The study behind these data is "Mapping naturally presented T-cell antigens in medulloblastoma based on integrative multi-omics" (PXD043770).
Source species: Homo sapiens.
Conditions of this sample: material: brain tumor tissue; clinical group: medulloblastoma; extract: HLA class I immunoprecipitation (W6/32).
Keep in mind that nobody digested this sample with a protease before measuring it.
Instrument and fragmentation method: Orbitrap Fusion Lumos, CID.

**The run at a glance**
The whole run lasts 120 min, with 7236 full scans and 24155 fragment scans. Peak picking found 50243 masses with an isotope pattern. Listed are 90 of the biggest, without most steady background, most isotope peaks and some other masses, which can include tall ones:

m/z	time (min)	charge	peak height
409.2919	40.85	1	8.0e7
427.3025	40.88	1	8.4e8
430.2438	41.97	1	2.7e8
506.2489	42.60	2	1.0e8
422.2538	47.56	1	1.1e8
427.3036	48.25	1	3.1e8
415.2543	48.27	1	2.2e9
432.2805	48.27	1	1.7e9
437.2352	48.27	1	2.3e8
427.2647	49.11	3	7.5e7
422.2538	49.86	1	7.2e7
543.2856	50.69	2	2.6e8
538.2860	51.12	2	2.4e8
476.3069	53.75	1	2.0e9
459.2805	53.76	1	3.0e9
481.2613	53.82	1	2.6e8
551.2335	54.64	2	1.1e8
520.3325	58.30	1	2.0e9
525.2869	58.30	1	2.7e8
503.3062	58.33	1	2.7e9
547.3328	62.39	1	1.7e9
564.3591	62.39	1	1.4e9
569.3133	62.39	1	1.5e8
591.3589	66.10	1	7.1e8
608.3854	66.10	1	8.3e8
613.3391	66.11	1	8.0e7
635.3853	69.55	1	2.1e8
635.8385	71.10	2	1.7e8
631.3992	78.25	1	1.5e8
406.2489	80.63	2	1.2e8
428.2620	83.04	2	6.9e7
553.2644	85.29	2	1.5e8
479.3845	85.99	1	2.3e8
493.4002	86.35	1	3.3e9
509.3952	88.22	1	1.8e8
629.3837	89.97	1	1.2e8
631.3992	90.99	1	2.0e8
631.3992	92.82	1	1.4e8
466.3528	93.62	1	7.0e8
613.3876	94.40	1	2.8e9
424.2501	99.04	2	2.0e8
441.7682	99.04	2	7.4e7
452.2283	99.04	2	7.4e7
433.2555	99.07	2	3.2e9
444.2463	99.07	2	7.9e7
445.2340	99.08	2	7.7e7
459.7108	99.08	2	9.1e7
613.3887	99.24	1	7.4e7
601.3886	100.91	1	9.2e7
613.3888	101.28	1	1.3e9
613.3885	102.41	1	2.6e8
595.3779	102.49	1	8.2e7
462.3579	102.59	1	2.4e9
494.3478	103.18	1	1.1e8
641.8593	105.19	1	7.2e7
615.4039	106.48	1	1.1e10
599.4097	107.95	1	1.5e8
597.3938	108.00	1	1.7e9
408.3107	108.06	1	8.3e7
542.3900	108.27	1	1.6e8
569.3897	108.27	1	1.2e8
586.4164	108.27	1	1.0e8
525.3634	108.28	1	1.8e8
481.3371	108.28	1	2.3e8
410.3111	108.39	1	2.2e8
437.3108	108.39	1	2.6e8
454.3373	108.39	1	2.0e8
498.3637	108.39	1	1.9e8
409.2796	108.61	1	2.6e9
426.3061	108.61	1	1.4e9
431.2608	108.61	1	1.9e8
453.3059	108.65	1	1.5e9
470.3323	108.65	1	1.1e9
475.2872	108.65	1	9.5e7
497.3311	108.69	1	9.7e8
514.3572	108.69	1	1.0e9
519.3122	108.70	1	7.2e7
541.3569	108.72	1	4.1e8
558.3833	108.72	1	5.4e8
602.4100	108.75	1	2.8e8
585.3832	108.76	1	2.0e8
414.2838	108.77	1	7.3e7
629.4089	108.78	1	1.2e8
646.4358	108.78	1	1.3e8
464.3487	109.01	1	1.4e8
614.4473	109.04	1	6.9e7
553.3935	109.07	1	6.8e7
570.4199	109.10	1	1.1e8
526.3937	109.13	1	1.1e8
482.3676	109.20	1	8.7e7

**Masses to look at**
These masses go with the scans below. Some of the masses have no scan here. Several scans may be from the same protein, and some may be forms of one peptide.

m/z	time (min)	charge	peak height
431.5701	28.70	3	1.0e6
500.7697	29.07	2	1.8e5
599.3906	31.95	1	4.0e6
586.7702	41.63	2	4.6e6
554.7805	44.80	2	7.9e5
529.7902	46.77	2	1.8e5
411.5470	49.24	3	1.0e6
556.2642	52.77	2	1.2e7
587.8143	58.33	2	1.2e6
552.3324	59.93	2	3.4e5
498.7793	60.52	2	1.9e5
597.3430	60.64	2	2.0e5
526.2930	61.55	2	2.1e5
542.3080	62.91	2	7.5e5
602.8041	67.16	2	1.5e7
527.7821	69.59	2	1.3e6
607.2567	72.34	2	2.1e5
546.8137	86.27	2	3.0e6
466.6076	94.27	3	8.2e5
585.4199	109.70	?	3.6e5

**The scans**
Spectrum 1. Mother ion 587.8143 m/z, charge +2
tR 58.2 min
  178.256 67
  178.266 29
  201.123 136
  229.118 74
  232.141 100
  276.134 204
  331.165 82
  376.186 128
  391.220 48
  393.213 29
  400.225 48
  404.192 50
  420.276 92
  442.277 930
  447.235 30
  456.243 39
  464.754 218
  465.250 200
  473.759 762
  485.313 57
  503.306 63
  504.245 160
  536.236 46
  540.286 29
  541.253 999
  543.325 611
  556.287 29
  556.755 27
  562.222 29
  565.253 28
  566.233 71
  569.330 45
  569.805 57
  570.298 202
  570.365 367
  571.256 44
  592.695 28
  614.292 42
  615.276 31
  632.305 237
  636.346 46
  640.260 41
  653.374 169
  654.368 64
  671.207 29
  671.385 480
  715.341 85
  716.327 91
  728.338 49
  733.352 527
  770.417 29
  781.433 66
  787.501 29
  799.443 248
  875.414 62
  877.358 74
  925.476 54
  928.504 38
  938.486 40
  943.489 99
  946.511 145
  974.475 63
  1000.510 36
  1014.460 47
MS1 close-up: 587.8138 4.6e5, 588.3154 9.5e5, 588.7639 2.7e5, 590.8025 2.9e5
Ranking:
- DIFQQTPLGR: 0.99
What each peak is: 232.141 is y2, 442.277 is y4, 543.325 is y5, 671.385 is y6, 799.443 is y7, 400.225 is y7^2+, 946.511 is y8, 473.759 is y8^2+, 229.118 is b2, 376.186 is b3, 504.245 is b4, 632.305 is b5, 733.352 is b6, 943.489 is b8, 1000.510 is b9, 653.374 is y6-H2O, 781.433 is y7-H2O, 391.220 is y7-H2O^2+, 928.504 is y8-H2O, 464.754 is y8-H2O^2+, 465.250 is y8-NH3^2+, 614.292 is b5-H2O, 615.276 is b5-NH3, 715.341 is b6-H2O, 716.327 is b6-NH3, 925.476 is b8-H2O, 201.123 is a2, 276.134 is int. FQ, 404.192 is int. FQQ

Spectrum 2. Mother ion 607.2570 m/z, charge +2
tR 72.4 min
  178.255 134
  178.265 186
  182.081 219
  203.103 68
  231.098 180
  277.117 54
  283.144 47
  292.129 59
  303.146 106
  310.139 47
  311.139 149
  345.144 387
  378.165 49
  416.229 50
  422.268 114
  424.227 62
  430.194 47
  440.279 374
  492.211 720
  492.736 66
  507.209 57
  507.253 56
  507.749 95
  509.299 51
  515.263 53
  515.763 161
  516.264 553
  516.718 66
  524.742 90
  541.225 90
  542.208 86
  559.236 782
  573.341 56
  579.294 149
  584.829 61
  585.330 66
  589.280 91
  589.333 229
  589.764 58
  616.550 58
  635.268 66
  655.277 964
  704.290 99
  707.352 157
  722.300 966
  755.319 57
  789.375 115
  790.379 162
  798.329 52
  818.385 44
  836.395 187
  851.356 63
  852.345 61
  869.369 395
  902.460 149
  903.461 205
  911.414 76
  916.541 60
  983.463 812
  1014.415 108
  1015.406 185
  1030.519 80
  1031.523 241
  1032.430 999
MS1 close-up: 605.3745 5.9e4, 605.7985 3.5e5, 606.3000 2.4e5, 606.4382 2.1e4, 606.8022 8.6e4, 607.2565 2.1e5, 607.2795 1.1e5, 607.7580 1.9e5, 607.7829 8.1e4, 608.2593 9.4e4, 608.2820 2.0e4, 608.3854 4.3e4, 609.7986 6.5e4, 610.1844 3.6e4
Ranking:
- SLNDEYFYY: 0.99
What each peak is: 182.081 is y1, 345.144 is y2, 492.211 is y3, 655.277 is y4, 430.194 is b4, 559.236 is b5, 722.300 is b6, 869.369 is b7, 1032.430 is b8, 541.225 is b5-H2O, 542.208 is b5-NH3, 704.290 is b6-H2O, 851.356 is b7-H2O, 852.345 is b7-NH3, 1014.415 is b8-H2O, 1015.406 is b8-NH3, 283.144 is int. YF-CO, 311.139 is int. YF
Likely also present: TEFEQYLHF (2+, m/z 607.28): 231.098 is b2, 303.146 is y2, 378.165 is b3, 416.229 is y3, 507.209 is b4, 579.294 is y4, 635.268 is b5, 707.352 is y5, 798.329 is b6, 836.395 is y6, 911.414 is b7, 983.463 is y7

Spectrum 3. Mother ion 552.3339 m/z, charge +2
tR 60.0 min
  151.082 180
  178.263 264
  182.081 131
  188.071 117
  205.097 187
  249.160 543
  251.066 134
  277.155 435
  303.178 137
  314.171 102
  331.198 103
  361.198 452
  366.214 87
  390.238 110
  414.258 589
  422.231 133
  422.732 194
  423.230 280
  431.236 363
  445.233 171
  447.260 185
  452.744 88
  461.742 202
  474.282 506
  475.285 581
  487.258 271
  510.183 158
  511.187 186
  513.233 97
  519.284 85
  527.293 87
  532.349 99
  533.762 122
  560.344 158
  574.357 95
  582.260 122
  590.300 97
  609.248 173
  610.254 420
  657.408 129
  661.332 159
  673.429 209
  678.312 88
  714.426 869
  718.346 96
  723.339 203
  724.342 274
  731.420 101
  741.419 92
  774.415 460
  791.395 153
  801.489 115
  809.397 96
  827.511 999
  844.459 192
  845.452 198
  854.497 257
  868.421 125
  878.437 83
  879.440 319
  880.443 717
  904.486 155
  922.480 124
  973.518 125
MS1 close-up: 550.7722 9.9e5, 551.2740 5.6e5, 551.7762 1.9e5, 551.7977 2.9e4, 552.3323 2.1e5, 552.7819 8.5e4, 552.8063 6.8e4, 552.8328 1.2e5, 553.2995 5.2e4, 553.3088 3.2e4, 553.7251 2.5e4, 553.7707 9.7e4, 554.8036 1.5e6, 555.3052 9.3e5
Ranking:
- YIIGLLQQR: 0.99
What each peak is: 303.178 is y2, 431.236 is y3, 657.408 is y5, 714.426 is y6, 827.511 is y7, 414.258 is y7^2+, 277.155 is b2, 390.238 is b3, 447.260 is b4, 560.344 is b5, 673.429 is b6, 801.489 is b7, 527.293 is y4-NH3, 249.160 is a2, 532.349 is a5

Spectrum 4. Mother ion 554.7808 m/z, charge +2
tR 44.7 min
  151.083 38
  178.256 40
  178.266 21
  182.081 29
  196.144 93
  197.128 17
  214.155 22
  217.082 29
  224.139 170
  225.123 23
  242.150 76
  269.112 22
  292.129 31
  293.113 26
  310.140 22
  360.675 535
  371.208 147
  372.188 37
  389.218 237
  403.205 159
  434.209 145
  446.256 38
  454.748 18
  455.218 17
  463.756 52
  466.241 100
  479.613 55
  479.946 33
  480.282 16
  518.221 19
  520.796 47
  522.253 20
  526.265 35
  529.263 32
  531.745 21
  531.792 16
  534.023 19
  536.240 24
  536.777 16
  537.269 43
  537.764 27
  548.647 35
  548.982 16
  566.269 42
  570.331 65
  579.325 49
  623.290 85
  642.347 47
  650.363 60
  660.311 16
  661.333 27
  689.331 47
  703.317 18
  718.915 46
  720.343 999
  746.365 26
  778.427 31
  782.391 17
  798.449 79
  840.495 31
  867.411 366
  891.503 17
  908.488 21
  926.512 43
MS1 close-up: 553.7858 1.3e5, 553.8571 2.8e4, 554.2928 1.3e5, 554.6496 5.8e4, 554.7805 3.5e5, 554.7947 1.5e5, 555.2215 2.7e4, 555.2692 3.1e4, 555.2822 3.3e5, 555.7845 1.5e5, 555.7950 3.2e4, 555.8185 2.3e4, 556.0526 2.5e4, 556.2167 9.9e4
Ranking:
- QLFPGYGNGR: 0.99
What each peak is: 403.205 is y4, 566.269 is y5, 623.290 is y6, 720.343 is y7, 360.675 is y7^2+, 867.411 is y8, 434.209 is y8^2+, 242.150 is b2, 389.218 is b3, 703.317 is y7-NH3, 224.139 is b2-H2O, 225.123 is b2-NH3, 371.208 is b3-H2O, 372.188 is b3-NH3, 526.265 is b5-NH3, 689.331 is b6-NH3, 214.155 is a2
Likely also present: SELQALRQY (2+, m/z 554.29): 182.081 is y1, 217.082 is b2, 310.140 is y2, 466.241 is y3, 529.263 is b5, 579.325 is y4, 642.347 is b6, 650.363 is y5, 798.449 is b7, 891.503 is y7, 926.512 is b8

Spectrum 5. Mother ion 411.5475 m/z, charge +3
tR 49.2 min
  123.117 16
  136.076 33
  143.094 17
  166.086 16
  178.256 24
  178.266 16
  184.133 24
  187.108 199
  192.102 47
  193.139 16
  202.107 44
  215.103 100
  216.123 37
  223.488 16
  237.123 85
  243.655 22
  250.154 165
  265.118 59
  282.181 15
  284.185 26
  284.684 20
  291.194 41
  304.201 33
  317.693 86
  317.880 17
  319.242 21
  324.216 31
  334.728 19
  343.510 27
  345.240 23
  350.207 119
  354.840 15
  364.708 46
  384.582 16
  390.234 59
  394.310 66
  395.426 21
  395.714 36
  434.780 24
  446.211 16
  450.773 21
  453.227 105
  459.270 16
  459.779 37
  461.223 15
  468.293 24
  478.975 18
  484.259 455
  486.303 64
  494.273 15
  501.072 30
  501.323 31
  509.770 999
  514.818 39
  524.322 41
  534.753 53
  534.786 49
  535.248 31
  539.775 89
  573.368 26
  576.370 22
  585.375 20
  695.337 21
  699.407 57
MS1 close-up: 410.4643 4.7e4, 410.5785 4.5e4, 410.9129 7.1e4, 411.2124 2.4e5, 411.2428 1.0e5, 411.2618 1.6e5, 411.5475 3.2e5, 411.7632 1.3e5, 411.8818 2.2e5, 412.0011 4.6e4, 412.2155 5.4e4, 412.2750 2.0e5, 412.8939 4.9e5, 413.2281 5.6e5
Ranking: none found

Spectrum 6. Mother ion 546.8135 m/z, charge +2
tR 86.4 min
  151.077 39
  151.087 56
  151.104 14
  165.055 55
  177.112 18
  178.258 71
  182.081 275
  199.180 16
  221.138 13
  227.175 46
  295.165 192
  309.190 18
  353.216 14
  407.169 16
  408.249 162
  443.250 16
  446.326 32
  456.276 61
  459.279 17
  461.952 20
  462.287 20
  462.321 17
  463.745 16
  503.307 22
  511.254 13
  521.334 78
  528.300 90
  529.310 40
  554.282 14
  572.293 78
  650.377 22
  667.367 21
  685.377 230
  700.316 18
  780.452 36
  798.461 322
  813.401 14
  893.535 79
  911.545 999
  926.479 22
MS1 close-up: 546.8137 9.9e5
Ranking:
- LLSEELLLY: 0.99
What each peak is: 182.081 is y1, 295.165 is y2, 408.249 is y3, 521.334 is y4, 650.377 is y5, 227.175 is b2, 443.250 is b4, 572.293 is b5, 685.377 is b6, 798.461 is b7, 911.545 is b8, 554.282 is b5-H2O, 667.367 is b6-H2O, 780.452 is b7-H2O, 893.535 is b8-H2O, 199.180 is a2

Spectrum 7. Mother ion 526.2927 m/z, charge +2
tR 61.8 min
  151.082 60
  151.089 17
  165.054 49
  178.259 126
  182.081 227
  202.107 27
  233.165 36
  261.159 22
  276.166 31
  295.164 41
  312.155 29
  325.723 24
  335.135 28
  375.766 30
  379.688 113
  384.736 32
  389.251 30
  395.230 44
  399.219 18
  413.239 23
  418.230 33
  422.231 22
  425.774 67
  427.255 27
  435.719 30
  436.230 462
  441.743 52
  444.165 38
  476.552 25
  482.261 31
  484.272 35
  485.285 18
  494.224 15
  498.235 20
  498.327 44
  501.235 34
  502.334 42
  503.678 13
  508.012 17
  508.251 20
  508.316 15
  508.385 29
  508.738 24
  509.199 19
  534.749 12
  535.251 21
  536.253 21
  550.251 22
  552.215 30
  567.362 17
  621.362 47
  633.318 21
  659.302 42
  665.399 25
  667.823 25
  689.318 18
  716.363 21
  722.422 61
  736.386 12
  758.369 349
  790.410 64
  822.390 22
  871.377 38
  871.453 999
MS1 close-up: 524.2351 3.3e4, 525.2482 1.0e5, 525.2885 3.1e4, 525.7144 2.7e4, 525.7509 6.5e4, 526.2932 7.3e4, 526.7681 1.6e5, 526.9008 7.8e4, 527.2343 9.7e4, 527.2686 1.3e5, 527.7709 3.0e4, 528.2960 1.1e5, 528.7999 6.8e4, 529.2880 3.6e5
Ranking:
- DTIGYLLTR: 0.90
What each peak is: 276.166 is y2, 389.251 is y3, 502.334 is y4, 665.399 is y5, 722.422 is y6, 550.251 is b5, 312.155 is b3-H2O

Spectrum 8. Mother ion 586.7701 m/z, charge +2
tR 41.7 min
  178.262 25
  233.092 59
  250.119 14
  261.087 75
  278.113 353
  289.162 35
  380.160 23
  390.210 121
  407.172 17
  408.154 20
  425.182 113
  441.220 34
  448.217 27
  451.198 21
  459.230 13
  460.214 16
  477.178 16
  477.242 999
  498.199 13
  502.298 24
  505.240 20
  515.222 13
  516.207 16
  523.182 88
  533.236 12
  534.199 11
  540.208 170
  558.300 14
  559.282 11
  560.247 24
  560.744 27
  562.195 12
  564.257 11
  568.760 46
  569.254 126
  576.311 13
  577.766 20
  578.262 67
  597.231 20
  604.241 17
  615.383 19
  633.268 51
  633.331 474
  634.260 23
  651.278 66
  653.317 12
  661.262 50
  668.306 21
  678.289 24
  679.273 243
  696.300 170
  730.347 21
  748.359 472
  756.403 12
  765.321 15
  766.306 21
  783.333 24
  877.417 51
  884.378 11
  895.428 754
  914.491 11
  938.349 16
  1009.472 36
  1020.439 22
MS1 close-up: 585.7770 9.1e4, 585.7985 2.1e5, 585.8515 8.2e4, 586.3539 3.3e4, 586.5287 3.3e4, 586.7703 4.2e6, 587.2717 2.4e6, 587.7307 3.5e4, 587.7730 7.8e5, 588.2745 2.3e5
Ranking:
- YNFDGVSTNR: 0.99
What each peak is: 289.162 is y2, 390.210 is y3, 477.242 is y4, 576.311 is y5, 633.331 is y6, 748.359 is y7, 895.428 is y8, 448.217 is y8^2+, 1009.472 is y9, 505.240 is y9^2+, 278.113 is b2, 425.182 is b3, 540.208 is b4, 597.231 is b5, 696.300 is b6, 783.333 is b7, 884.378 is b8, 459.230 is y4-H2O, 460.214 is y4-NH3, 558.300 is y5-H2O, 559.282 is y5-NH3, 730.347 is y7-H2O, 877.417 is y8-H2O, 261.087 is b2-NH3, 407.172 is b3-H2O, 408.154 is b3-NH3, 523.182 is b4-NH3, 678.289 is b6-H2O, 679.273 is b6-NH3, 765.321 is b7-H2O, 766.306 is b7-NH3, 250.119 is a2, 668.306 is a6, 577.766 is precursor-H2O^2+, 578.262 is precursor-NH3^2+

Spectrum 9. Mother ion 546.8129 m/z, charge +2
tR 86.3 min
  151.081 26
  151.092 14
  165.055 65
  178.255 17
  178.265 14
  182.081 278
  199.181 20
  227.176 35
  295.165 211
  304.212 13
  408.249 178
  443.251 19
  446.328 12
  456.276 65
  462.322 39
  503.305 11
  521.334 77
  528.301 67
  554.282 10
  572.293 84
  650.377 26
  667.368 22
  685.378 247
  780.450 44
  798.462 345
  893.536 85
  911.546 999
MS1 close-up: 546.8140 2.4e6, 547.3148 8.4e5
The same precursor as scan 6 and at about the same time. The peaks in common include that scan's b6, b7, b8, y1, y2, y3, y4 and y5.
Ranking:
- LLSEELLLY: 0.99
What each peak is: 182.081 is y1, 295.165 is y2, 408.249 is y3, 521.334 is y4, 650.377 is y5, 227.176 is b2, 443.251 is b4, 572.293 is b5, 685.378 is b6, 798.462 is b7, 911.546 is b8, 554.282 is b5-H2O, 667.368 is b6-H2O, 780.450 is b7-H2O, 893.536 is b8-H2O, 199.181 is a2

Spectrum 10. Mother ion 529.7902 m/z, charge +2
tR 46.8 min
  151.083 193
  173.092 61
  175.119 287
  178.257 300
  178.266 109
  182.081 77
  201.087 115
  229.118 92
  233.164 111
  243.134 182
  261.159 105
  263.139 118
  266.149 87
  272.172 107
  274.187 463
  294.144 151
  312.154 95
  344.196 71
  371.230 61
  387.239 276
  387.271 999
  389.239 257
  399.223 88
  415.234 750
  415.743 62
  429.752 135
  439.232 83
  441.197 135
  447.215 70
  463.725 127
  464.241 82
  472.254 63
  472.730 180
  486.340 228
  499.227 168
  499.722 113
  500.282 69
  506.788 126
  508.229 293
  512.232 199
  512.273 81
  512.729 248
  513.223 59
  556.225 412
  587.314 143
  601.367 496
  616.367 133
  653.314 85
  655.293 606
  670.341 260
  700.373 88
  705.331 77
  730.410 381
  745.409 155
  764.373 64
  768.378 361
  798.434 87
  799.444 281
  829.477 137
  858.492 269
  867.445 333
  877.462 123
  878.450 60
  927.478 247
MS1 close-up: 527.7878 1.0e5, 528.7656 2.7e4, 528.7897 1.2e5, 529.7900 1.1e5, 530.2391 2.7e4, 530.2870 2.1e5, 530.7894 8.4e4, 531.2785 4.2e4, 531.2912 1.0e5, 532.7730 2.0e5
Ranking:
- AEIENIKEL: 0.99
What each peak is: 389.239 is y3, 616.367 is y5, 745.409 is y6, 858.492 is y7, 429.752 is y7^2+, 201.087 is b2, 670.341 is b6, 798.434 is b7, 927.478 is b8, 464.241 is b8^2+, 243.134 is y2-H2O, 371.230 is y3-H2O, 653.314 is b6-NH3, 173.092 is a2

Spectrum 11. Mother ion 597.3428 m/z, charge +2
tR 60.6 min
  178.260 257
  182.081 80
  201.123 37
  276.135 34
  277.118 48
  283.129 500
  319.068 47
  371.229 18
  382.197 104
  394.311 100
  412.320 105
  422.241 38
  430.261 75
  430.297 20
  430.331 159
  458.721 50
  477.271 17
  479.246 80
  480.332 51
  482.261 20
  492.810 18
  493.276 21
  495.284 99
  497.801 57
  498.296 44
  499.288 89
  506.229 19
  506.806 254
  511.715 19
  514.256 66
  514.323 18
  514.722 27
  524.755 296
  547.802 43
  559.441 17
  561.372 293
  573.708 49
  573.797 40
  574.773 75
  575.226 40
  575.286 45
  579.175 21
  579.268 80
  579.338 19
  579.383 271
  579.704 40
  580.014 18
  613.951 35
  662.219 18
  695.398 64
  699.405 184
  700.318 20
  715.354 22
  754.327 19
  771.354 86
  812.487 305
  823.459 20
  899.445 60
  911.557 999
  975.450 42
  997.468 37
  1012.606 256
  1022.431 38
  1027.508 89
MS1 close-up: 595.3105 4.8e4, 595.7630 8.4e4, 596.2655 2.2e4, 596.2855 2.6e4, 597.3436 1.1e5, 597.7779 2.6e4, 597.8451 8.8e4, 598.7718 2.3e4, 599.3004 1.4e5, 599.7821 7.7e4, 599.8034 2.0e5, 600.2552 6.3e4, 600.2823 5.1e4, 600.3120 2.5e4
Ranking:
- KELQSLLVTY: 0.99
What each peak is: 182.081 is y1, 283.129 is y2, 382.197 is y3, 495.284 is y4, 695.398 is y6, 823.459 is y7, 371.229 is b3, 499.288 is b4, 699.405 is b6, 812.487 is b7, 911.557 is b8, 1012.606 is b9, 506.806 is b9^2+, 477.271 is y4-H2O, 482.261 is b4-NH3, 497.801 is b9-H2O^2+, 498.296 is b9-NH3^2+, 201.123 is int. SL
Likely also present: DEIENVAKQF (2+, m/z 596.80): 422.241 is y3, 493.276 is y4, 700.318 is b6, 771.354 is b7, 899.445 is b8, 1027.508 is b9

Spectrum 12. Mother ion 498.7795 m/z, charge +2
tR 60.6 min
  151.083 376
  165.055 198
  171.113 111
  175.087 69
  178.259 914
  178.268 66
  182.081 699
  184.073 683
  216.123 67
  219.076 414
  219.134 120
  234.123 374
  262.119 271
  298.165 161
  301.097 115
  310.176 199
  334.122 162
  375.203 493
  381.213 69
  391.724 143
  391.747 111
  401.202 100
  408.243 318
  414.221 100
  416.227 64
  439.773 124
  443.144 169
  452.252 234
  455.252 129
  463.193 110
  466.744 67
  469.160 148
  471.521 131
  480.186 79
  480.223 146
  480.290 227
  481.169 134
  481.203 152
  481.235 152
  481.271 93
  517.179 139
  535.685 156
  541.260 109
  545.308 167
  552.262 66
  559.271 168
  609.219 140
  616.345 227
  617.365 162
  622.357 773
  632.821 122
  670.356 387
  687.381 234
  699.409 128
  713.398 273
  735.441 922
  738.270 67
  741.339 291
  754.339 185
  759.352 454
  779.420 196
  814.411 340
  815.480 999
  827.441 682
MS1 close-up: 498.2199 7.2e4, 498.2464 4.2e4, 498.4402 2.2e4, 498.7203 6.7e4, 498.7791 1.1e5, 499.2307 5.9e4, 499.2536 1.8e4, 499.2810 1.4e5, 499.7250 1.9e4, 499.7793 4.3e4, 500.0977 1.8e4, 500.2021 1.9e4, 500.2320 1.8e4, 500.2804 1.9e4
Ranking:
- NFLGLAAKY: 0.99
What each peak is: 182.081 is y1, 310.176 is y2, 381.213 is y3, 452.252 is y4, 622.357 is y6, 735.441 is y7, 262.119 is b2, 375.203 is b3, 545.308 is b5, 616.345 is b6, 687.381 is b7, 815.480 is b8, 408.243 is b8^2+, 670.356 is b7-NH3, 234.123 is a2, 171.113 is int. LG

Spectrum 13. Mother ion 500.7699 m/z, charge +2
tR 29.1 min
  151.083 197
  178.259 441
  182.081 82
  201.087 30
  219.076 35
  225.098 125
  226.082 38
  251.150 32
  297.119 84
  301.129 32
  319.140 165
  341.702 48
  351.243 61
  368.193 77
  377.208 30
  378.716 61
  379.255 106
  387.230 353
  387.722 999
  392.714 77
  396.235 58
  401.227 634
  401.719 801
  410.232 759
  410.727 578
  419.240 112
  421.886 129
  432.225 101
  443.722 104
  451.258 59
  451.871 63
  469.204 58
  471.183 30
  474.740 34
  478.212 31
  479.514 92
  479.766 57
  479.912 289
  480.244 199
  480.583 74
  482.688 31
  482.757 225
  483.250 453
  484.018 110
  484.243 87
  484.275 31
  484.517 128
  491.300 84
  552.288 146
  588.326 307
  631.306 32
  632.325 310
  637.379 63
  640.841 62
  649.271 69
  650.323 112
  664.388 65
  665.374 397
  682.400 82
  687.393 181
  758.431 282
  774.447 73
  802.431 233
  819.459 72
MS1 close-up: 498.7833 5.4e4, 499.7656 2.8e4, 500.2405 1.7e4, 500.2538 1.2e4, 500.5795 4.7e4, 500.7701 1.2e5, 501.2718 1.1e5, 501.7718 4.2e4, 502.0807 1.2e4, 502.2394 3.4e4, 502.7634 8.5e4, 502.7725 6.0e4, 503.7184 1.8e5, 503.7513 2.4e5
Ranking:
- QNAVRLHY: 0.99
What each peak is: 182.081 is y1, 319.140 is y2, 432.225 is y3, 588.326 is y4, 687.393 is y5, 758.431 is y6, 682.400 is b6, 341.702 is b6^2+, 819.459 is b7, 410.232 is b7^2+, 301.129 is y2-H2O, 225.098 is b2-H2O, 226.082 is b2-NH3, 297.119 is b3-NH3, 552.288 is b5-NH3, 664.388 is b6-H2O, 665.374 is b6-NH3, 802.431 is b7-NH3, 401.227 is b7-H2O^2+, 401.719 is b7-NH3^2+, 251.150 is int. LH

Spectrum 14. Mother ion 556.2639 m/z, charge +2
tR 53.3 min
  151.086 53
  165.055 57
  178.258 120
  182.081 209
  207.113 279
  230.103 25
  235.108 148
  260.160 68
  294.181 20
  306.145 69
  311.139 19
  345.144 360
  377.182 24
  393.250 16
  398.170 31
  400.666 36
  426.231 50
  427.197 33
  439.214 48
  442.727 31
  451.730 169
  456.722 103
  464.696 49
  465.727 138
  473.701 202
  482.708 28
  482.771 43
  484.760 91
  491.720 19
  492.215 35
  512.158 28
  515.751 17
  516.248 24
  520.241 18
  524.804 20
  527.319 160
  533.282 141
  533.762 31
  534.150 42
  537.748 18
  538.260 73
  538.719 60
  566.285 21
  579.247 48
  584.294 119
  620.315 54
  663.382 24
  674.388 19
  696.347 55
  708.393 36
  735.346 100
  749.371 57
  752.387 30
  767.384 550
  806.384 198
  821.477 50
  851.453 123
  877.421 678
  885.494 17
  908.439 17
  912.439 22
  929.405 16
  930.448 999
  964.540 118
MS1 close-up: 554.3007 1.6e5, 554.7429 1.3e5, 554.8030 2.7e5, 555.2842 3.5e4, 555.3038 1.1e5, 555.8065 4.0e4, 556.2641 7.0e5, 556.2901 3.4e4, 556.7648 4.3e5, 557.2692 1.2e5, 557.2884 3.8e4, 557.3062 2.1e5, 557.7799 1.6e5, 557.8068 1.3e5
Ranking:
- SFAARSFYY: 0.99
What each peak is: 182.081 is y1, 345.144 is y2, 492.215 is y3, 579.247 is y4, 735.346 is y5, 806.384 is y6, 877.421 is y7, 439.214 is y7^2+, 235.108 is b2, 306.145 is b3, 377.182 is b4, 533.282 is b5, 620.315 is b6, 767.384 is b7, 930.448 is b8, 465.727 is b8^2+, 749.371 is b7-H2O, 912.439 is b8-H2O, 456.722 is b8-H2O^2+, 207.113 is a2, 311.139 is int. FY, 398.170 is int. SFY

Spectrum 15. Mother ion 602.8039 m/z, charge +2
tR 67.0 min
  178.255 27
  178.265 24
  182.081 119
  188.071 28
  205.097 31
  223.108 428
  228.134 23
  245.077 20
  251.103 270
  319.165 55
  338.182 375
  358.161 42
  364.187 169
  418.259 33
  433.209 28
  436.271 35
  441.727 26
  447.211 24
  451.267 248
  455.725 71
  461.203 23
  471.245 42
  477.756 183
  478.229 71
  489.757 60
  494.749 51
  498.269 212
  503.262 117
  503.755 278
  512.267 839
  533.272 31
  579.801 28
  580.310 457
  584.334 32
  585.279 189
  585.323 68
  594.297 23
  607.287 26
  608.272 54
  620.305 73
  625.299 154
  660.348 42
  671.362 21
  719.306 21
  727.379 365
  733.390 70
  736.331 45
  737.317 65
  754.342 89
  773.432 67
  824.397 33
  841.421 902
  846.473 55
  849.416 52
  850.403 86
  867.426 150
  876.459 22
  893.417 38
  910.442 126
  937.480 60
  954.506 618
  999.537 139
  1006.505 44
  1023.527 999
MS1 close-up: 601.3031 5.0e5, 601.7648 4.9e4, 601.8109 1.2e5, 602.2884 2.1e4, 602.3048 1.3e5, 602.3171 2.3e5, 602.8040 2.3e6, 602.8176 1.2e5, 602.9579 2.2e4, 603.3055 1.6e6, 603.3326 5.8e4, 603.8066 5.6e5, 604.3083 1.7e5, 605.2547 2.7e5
Ranking:
- SYINFELRY: 0.99
What each peak is: 182.081 is y1, 338.182 is y2, 451.267 is y3, 580.310 is y4, 727.379 is y5, 841.421 is y6, 954.506 is y7, 477.756 is y7^2+, 251.103 is b2, 364.187 is b3, 478.229 is b4, 625.299 is b5, 754.342 is b6, 867.426 is b7, 1023.527 is b8, 512.267 is b8^2+, 824.397 is y6-NH3, 937.480 is y7-NH3, 461.203 is b4-NH3, 607.287 is b5-H2O, 608.272 is b5-NH3, 736.331 is b6-H2O, 737.317 is b6-NH3, 849.416 is b7-H2O, 850.403 is b7-NH3, 1006.505 is b8-NH3, 503.262 is b8-H2O^2+, 503.755 is b8-NH3^2+, 223.108 is a2, 594.297 is precursor-NH3^2+, 228.134 is int. IN

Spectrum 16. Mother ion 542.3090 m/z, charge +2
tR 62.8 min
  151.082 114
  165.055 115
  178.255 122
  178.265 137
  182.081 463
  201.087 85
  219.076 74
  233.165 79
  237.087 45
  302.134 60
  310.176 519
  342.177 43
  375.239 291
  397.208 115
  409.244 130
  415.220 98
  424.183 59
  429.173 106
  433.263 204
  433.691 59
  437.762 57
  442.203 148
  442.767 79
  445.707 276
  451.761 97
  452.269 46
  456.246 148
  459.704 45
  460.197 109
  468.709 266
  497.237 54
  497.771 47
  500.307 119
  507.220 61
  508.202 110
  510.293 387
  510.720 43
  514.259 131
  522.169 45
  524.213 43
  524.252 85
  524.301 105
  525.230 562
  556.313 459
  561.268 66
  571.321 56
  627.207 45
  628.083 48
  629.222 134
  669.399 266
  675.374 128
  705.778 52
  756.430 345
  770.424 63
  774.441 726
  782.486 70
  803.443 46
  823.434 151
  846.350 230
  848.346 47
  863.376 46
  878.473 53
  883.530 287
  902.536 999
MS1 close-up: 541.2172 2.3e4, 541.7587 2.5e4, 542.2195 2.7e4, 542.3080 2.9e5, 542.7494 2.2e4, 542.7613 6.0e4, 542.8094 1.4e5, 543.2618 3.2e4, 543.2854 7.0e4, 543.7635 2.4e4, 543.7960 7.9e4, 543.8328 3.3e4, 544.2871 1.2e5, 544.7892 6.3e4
Ranking:
- AETLIFVKY: 0.99
What each peak is: 182.081 is y1, 310.176 is y2, 409.244 is y3, 556.313 is y4, 669.399 is y5, 782.486 is y6, 883.530 is y7, 201.087 is b2, 302.134 is b3, 415.220 is b4, 675.374 is b6, 774.441 is b7, 902.536 is b8, 433.263 is y7-H2O^2+, 397.208 is b4-H2O, 510.293 is b5-H2O, 756.430 is b7-H2O, 442.767 is b8-H2O^2+, 375.239 is int. FVK

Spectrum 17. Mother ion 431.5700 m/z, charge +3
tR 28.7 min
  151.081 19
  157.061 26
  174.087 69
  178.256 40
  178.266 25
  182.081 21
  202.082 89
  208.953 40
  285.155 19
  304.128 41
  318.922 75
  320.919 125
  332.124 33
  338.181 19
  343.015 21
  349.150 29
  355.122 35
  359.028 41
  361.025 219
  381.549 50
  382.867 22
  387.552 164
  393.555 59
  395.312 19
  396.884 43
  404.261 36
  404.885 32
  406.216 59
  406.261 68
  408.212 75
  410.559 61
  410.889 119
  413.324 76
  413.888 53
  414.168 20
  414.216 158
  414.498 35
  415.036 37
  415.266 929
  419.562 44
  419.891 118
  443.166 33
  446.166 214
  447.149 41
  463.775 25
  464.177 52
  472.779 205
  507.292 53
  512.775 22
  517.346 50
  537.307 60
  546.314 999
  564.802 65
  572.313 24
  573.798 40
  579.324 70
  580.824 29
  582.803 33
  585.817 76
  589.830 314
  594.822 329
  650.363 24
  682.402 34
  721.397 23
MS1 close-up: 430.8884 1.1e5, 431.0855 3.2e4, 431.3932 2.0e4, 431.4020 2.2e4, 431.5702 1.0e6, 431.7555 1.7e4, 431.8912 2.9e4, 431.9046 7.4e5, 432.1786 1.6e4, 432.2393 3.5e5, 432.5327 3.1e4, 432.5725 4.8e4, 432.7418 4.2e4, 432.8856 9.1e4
Ranking:
- NSFDPSKITRK: 0.99
What each peak is: 404.261 is y3, 517.346 is y4, 415.266 is y7^2+, 472.779 is y8^2+, 546.314 is y9^2+, 589.830 is y10^2+, 393.555 is y10^3+, 202.082 is b2, 349.150 is b3, 464.177 is b4, 573.798 is b10^2+, 406.261 is y7-H2O^2+, 463.775 is y8-H2O^2+, 537.307 is y9-H2O^2+, 580.824 is y10-H2O^2+, 332.124 is b3-NH3, 446.166 is b4-H2O, 447.149 is b4-NH3, 174.087 is a2

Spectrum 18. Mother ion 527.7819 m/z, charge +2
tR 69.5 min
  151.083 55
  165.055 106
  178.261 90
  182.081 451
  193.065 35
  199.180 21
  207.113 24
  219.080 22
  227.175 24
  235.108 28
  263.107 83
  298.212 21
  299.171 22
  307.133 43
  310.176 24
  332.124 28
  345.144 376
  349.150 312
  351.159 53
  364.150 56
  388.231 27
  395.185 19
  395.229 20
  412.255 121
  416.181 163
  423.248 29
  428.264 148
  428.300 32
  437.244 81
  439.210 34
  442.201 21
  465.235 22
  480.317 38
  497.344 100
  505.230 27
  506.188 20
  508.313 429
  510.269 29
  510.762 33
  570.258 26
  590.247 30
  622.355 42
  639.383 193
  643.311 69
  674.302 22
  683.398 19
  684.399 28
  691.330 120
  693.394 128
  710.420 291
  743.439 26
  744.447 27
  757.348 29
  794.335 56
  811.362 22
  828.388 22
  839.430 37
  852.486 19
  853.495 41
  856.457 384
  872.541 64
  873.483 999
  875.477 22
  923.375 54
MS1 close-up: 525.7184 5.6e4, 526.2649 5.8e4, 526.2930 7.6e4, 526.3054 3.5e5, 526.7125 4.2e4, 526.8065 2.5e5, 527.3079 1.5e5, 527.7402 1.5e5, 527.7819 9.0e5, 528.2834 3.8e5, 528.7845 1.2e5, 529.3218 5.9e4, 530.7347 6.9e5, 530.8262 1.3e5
Ranking:
- LLANINAYY: 0.99
What each peak is: 182.081 is y1, 345.144 is y2, 416.181 is y3, 643.311 is y5, 757.348 is y6, 828.388 is y7, 227.175 is b2, 298.212 is b3, 412.255 is b4, 639.383 is b6, 710.420 is b7, 873.483 is b8, 811.362 is y7-NH3, 395.229 is b4-NH3, 508.313 is b5-NH3, 622.355 is b6-NH3, 693.394 is b7-NH3, 856.457 is b8-NH3, 199.180 is a2, 207.113 is int. AY-CO, 235.108 is int. AY, 299.171 is int. LAN, 349.150 is int. NAY

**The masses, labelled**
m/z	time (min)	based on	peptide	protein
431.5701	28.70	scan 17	NSFDPSKITRK	ITGB3BP
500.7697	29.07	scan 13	QNAVRLHY	CTNNB1
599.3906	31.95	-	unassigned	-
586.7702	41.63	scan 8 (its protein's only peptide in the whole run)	YNFDGVSTNR	CCDC169 (rests on one peptide)
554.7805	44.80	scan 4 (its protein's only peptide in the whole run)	QLFPGYGNGR	UHRF1 (rests on one peptide)
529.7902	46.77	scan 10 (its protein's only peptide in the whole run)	AEIENIKEL	IFTAP (rests on one peptide)
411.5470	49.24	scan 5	unassigned	-
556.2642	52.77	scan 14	SFAARSFYY	FASN
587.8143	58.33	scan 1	DIFQQTPLGR	RNF213
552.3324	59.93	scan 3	YIIGLLQQR	FBXL5
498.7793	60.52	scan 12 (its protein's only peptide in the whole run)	NFLGLAAKY	SPTLC3 (rests on one peptide)
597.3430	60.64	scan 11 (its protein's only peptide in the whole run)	KELQSLLVTY	ARHGEF6 (rests on one peptide)
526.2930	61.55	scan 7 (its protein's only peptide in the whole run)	DTIGYLLTR	NAA25 (rests on one peptide)
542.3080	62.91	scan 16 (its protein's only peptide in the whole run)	AETLIFVKY	THADA (rests on one peptide)
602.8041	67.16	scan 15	SYINFELRY	CRNKL1
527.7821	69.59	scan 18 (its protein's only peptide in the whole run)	LLANINAYY	UNC13A (or a close relative) (rests on one peptide)
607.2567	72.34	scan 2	SLNDEYFYY	FBXL5
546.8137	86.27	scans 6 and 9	LLSEELLLY	RGS3
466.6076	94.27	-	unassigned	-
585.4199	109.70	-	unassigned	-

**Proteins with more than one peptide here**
- Scans 2 and 3: 2 peptides of F-box/LRR-repeat protein 5 (FBXL5, Q9UKA1). These scans cover residues 64-72 and 653-661 of its 691 residues.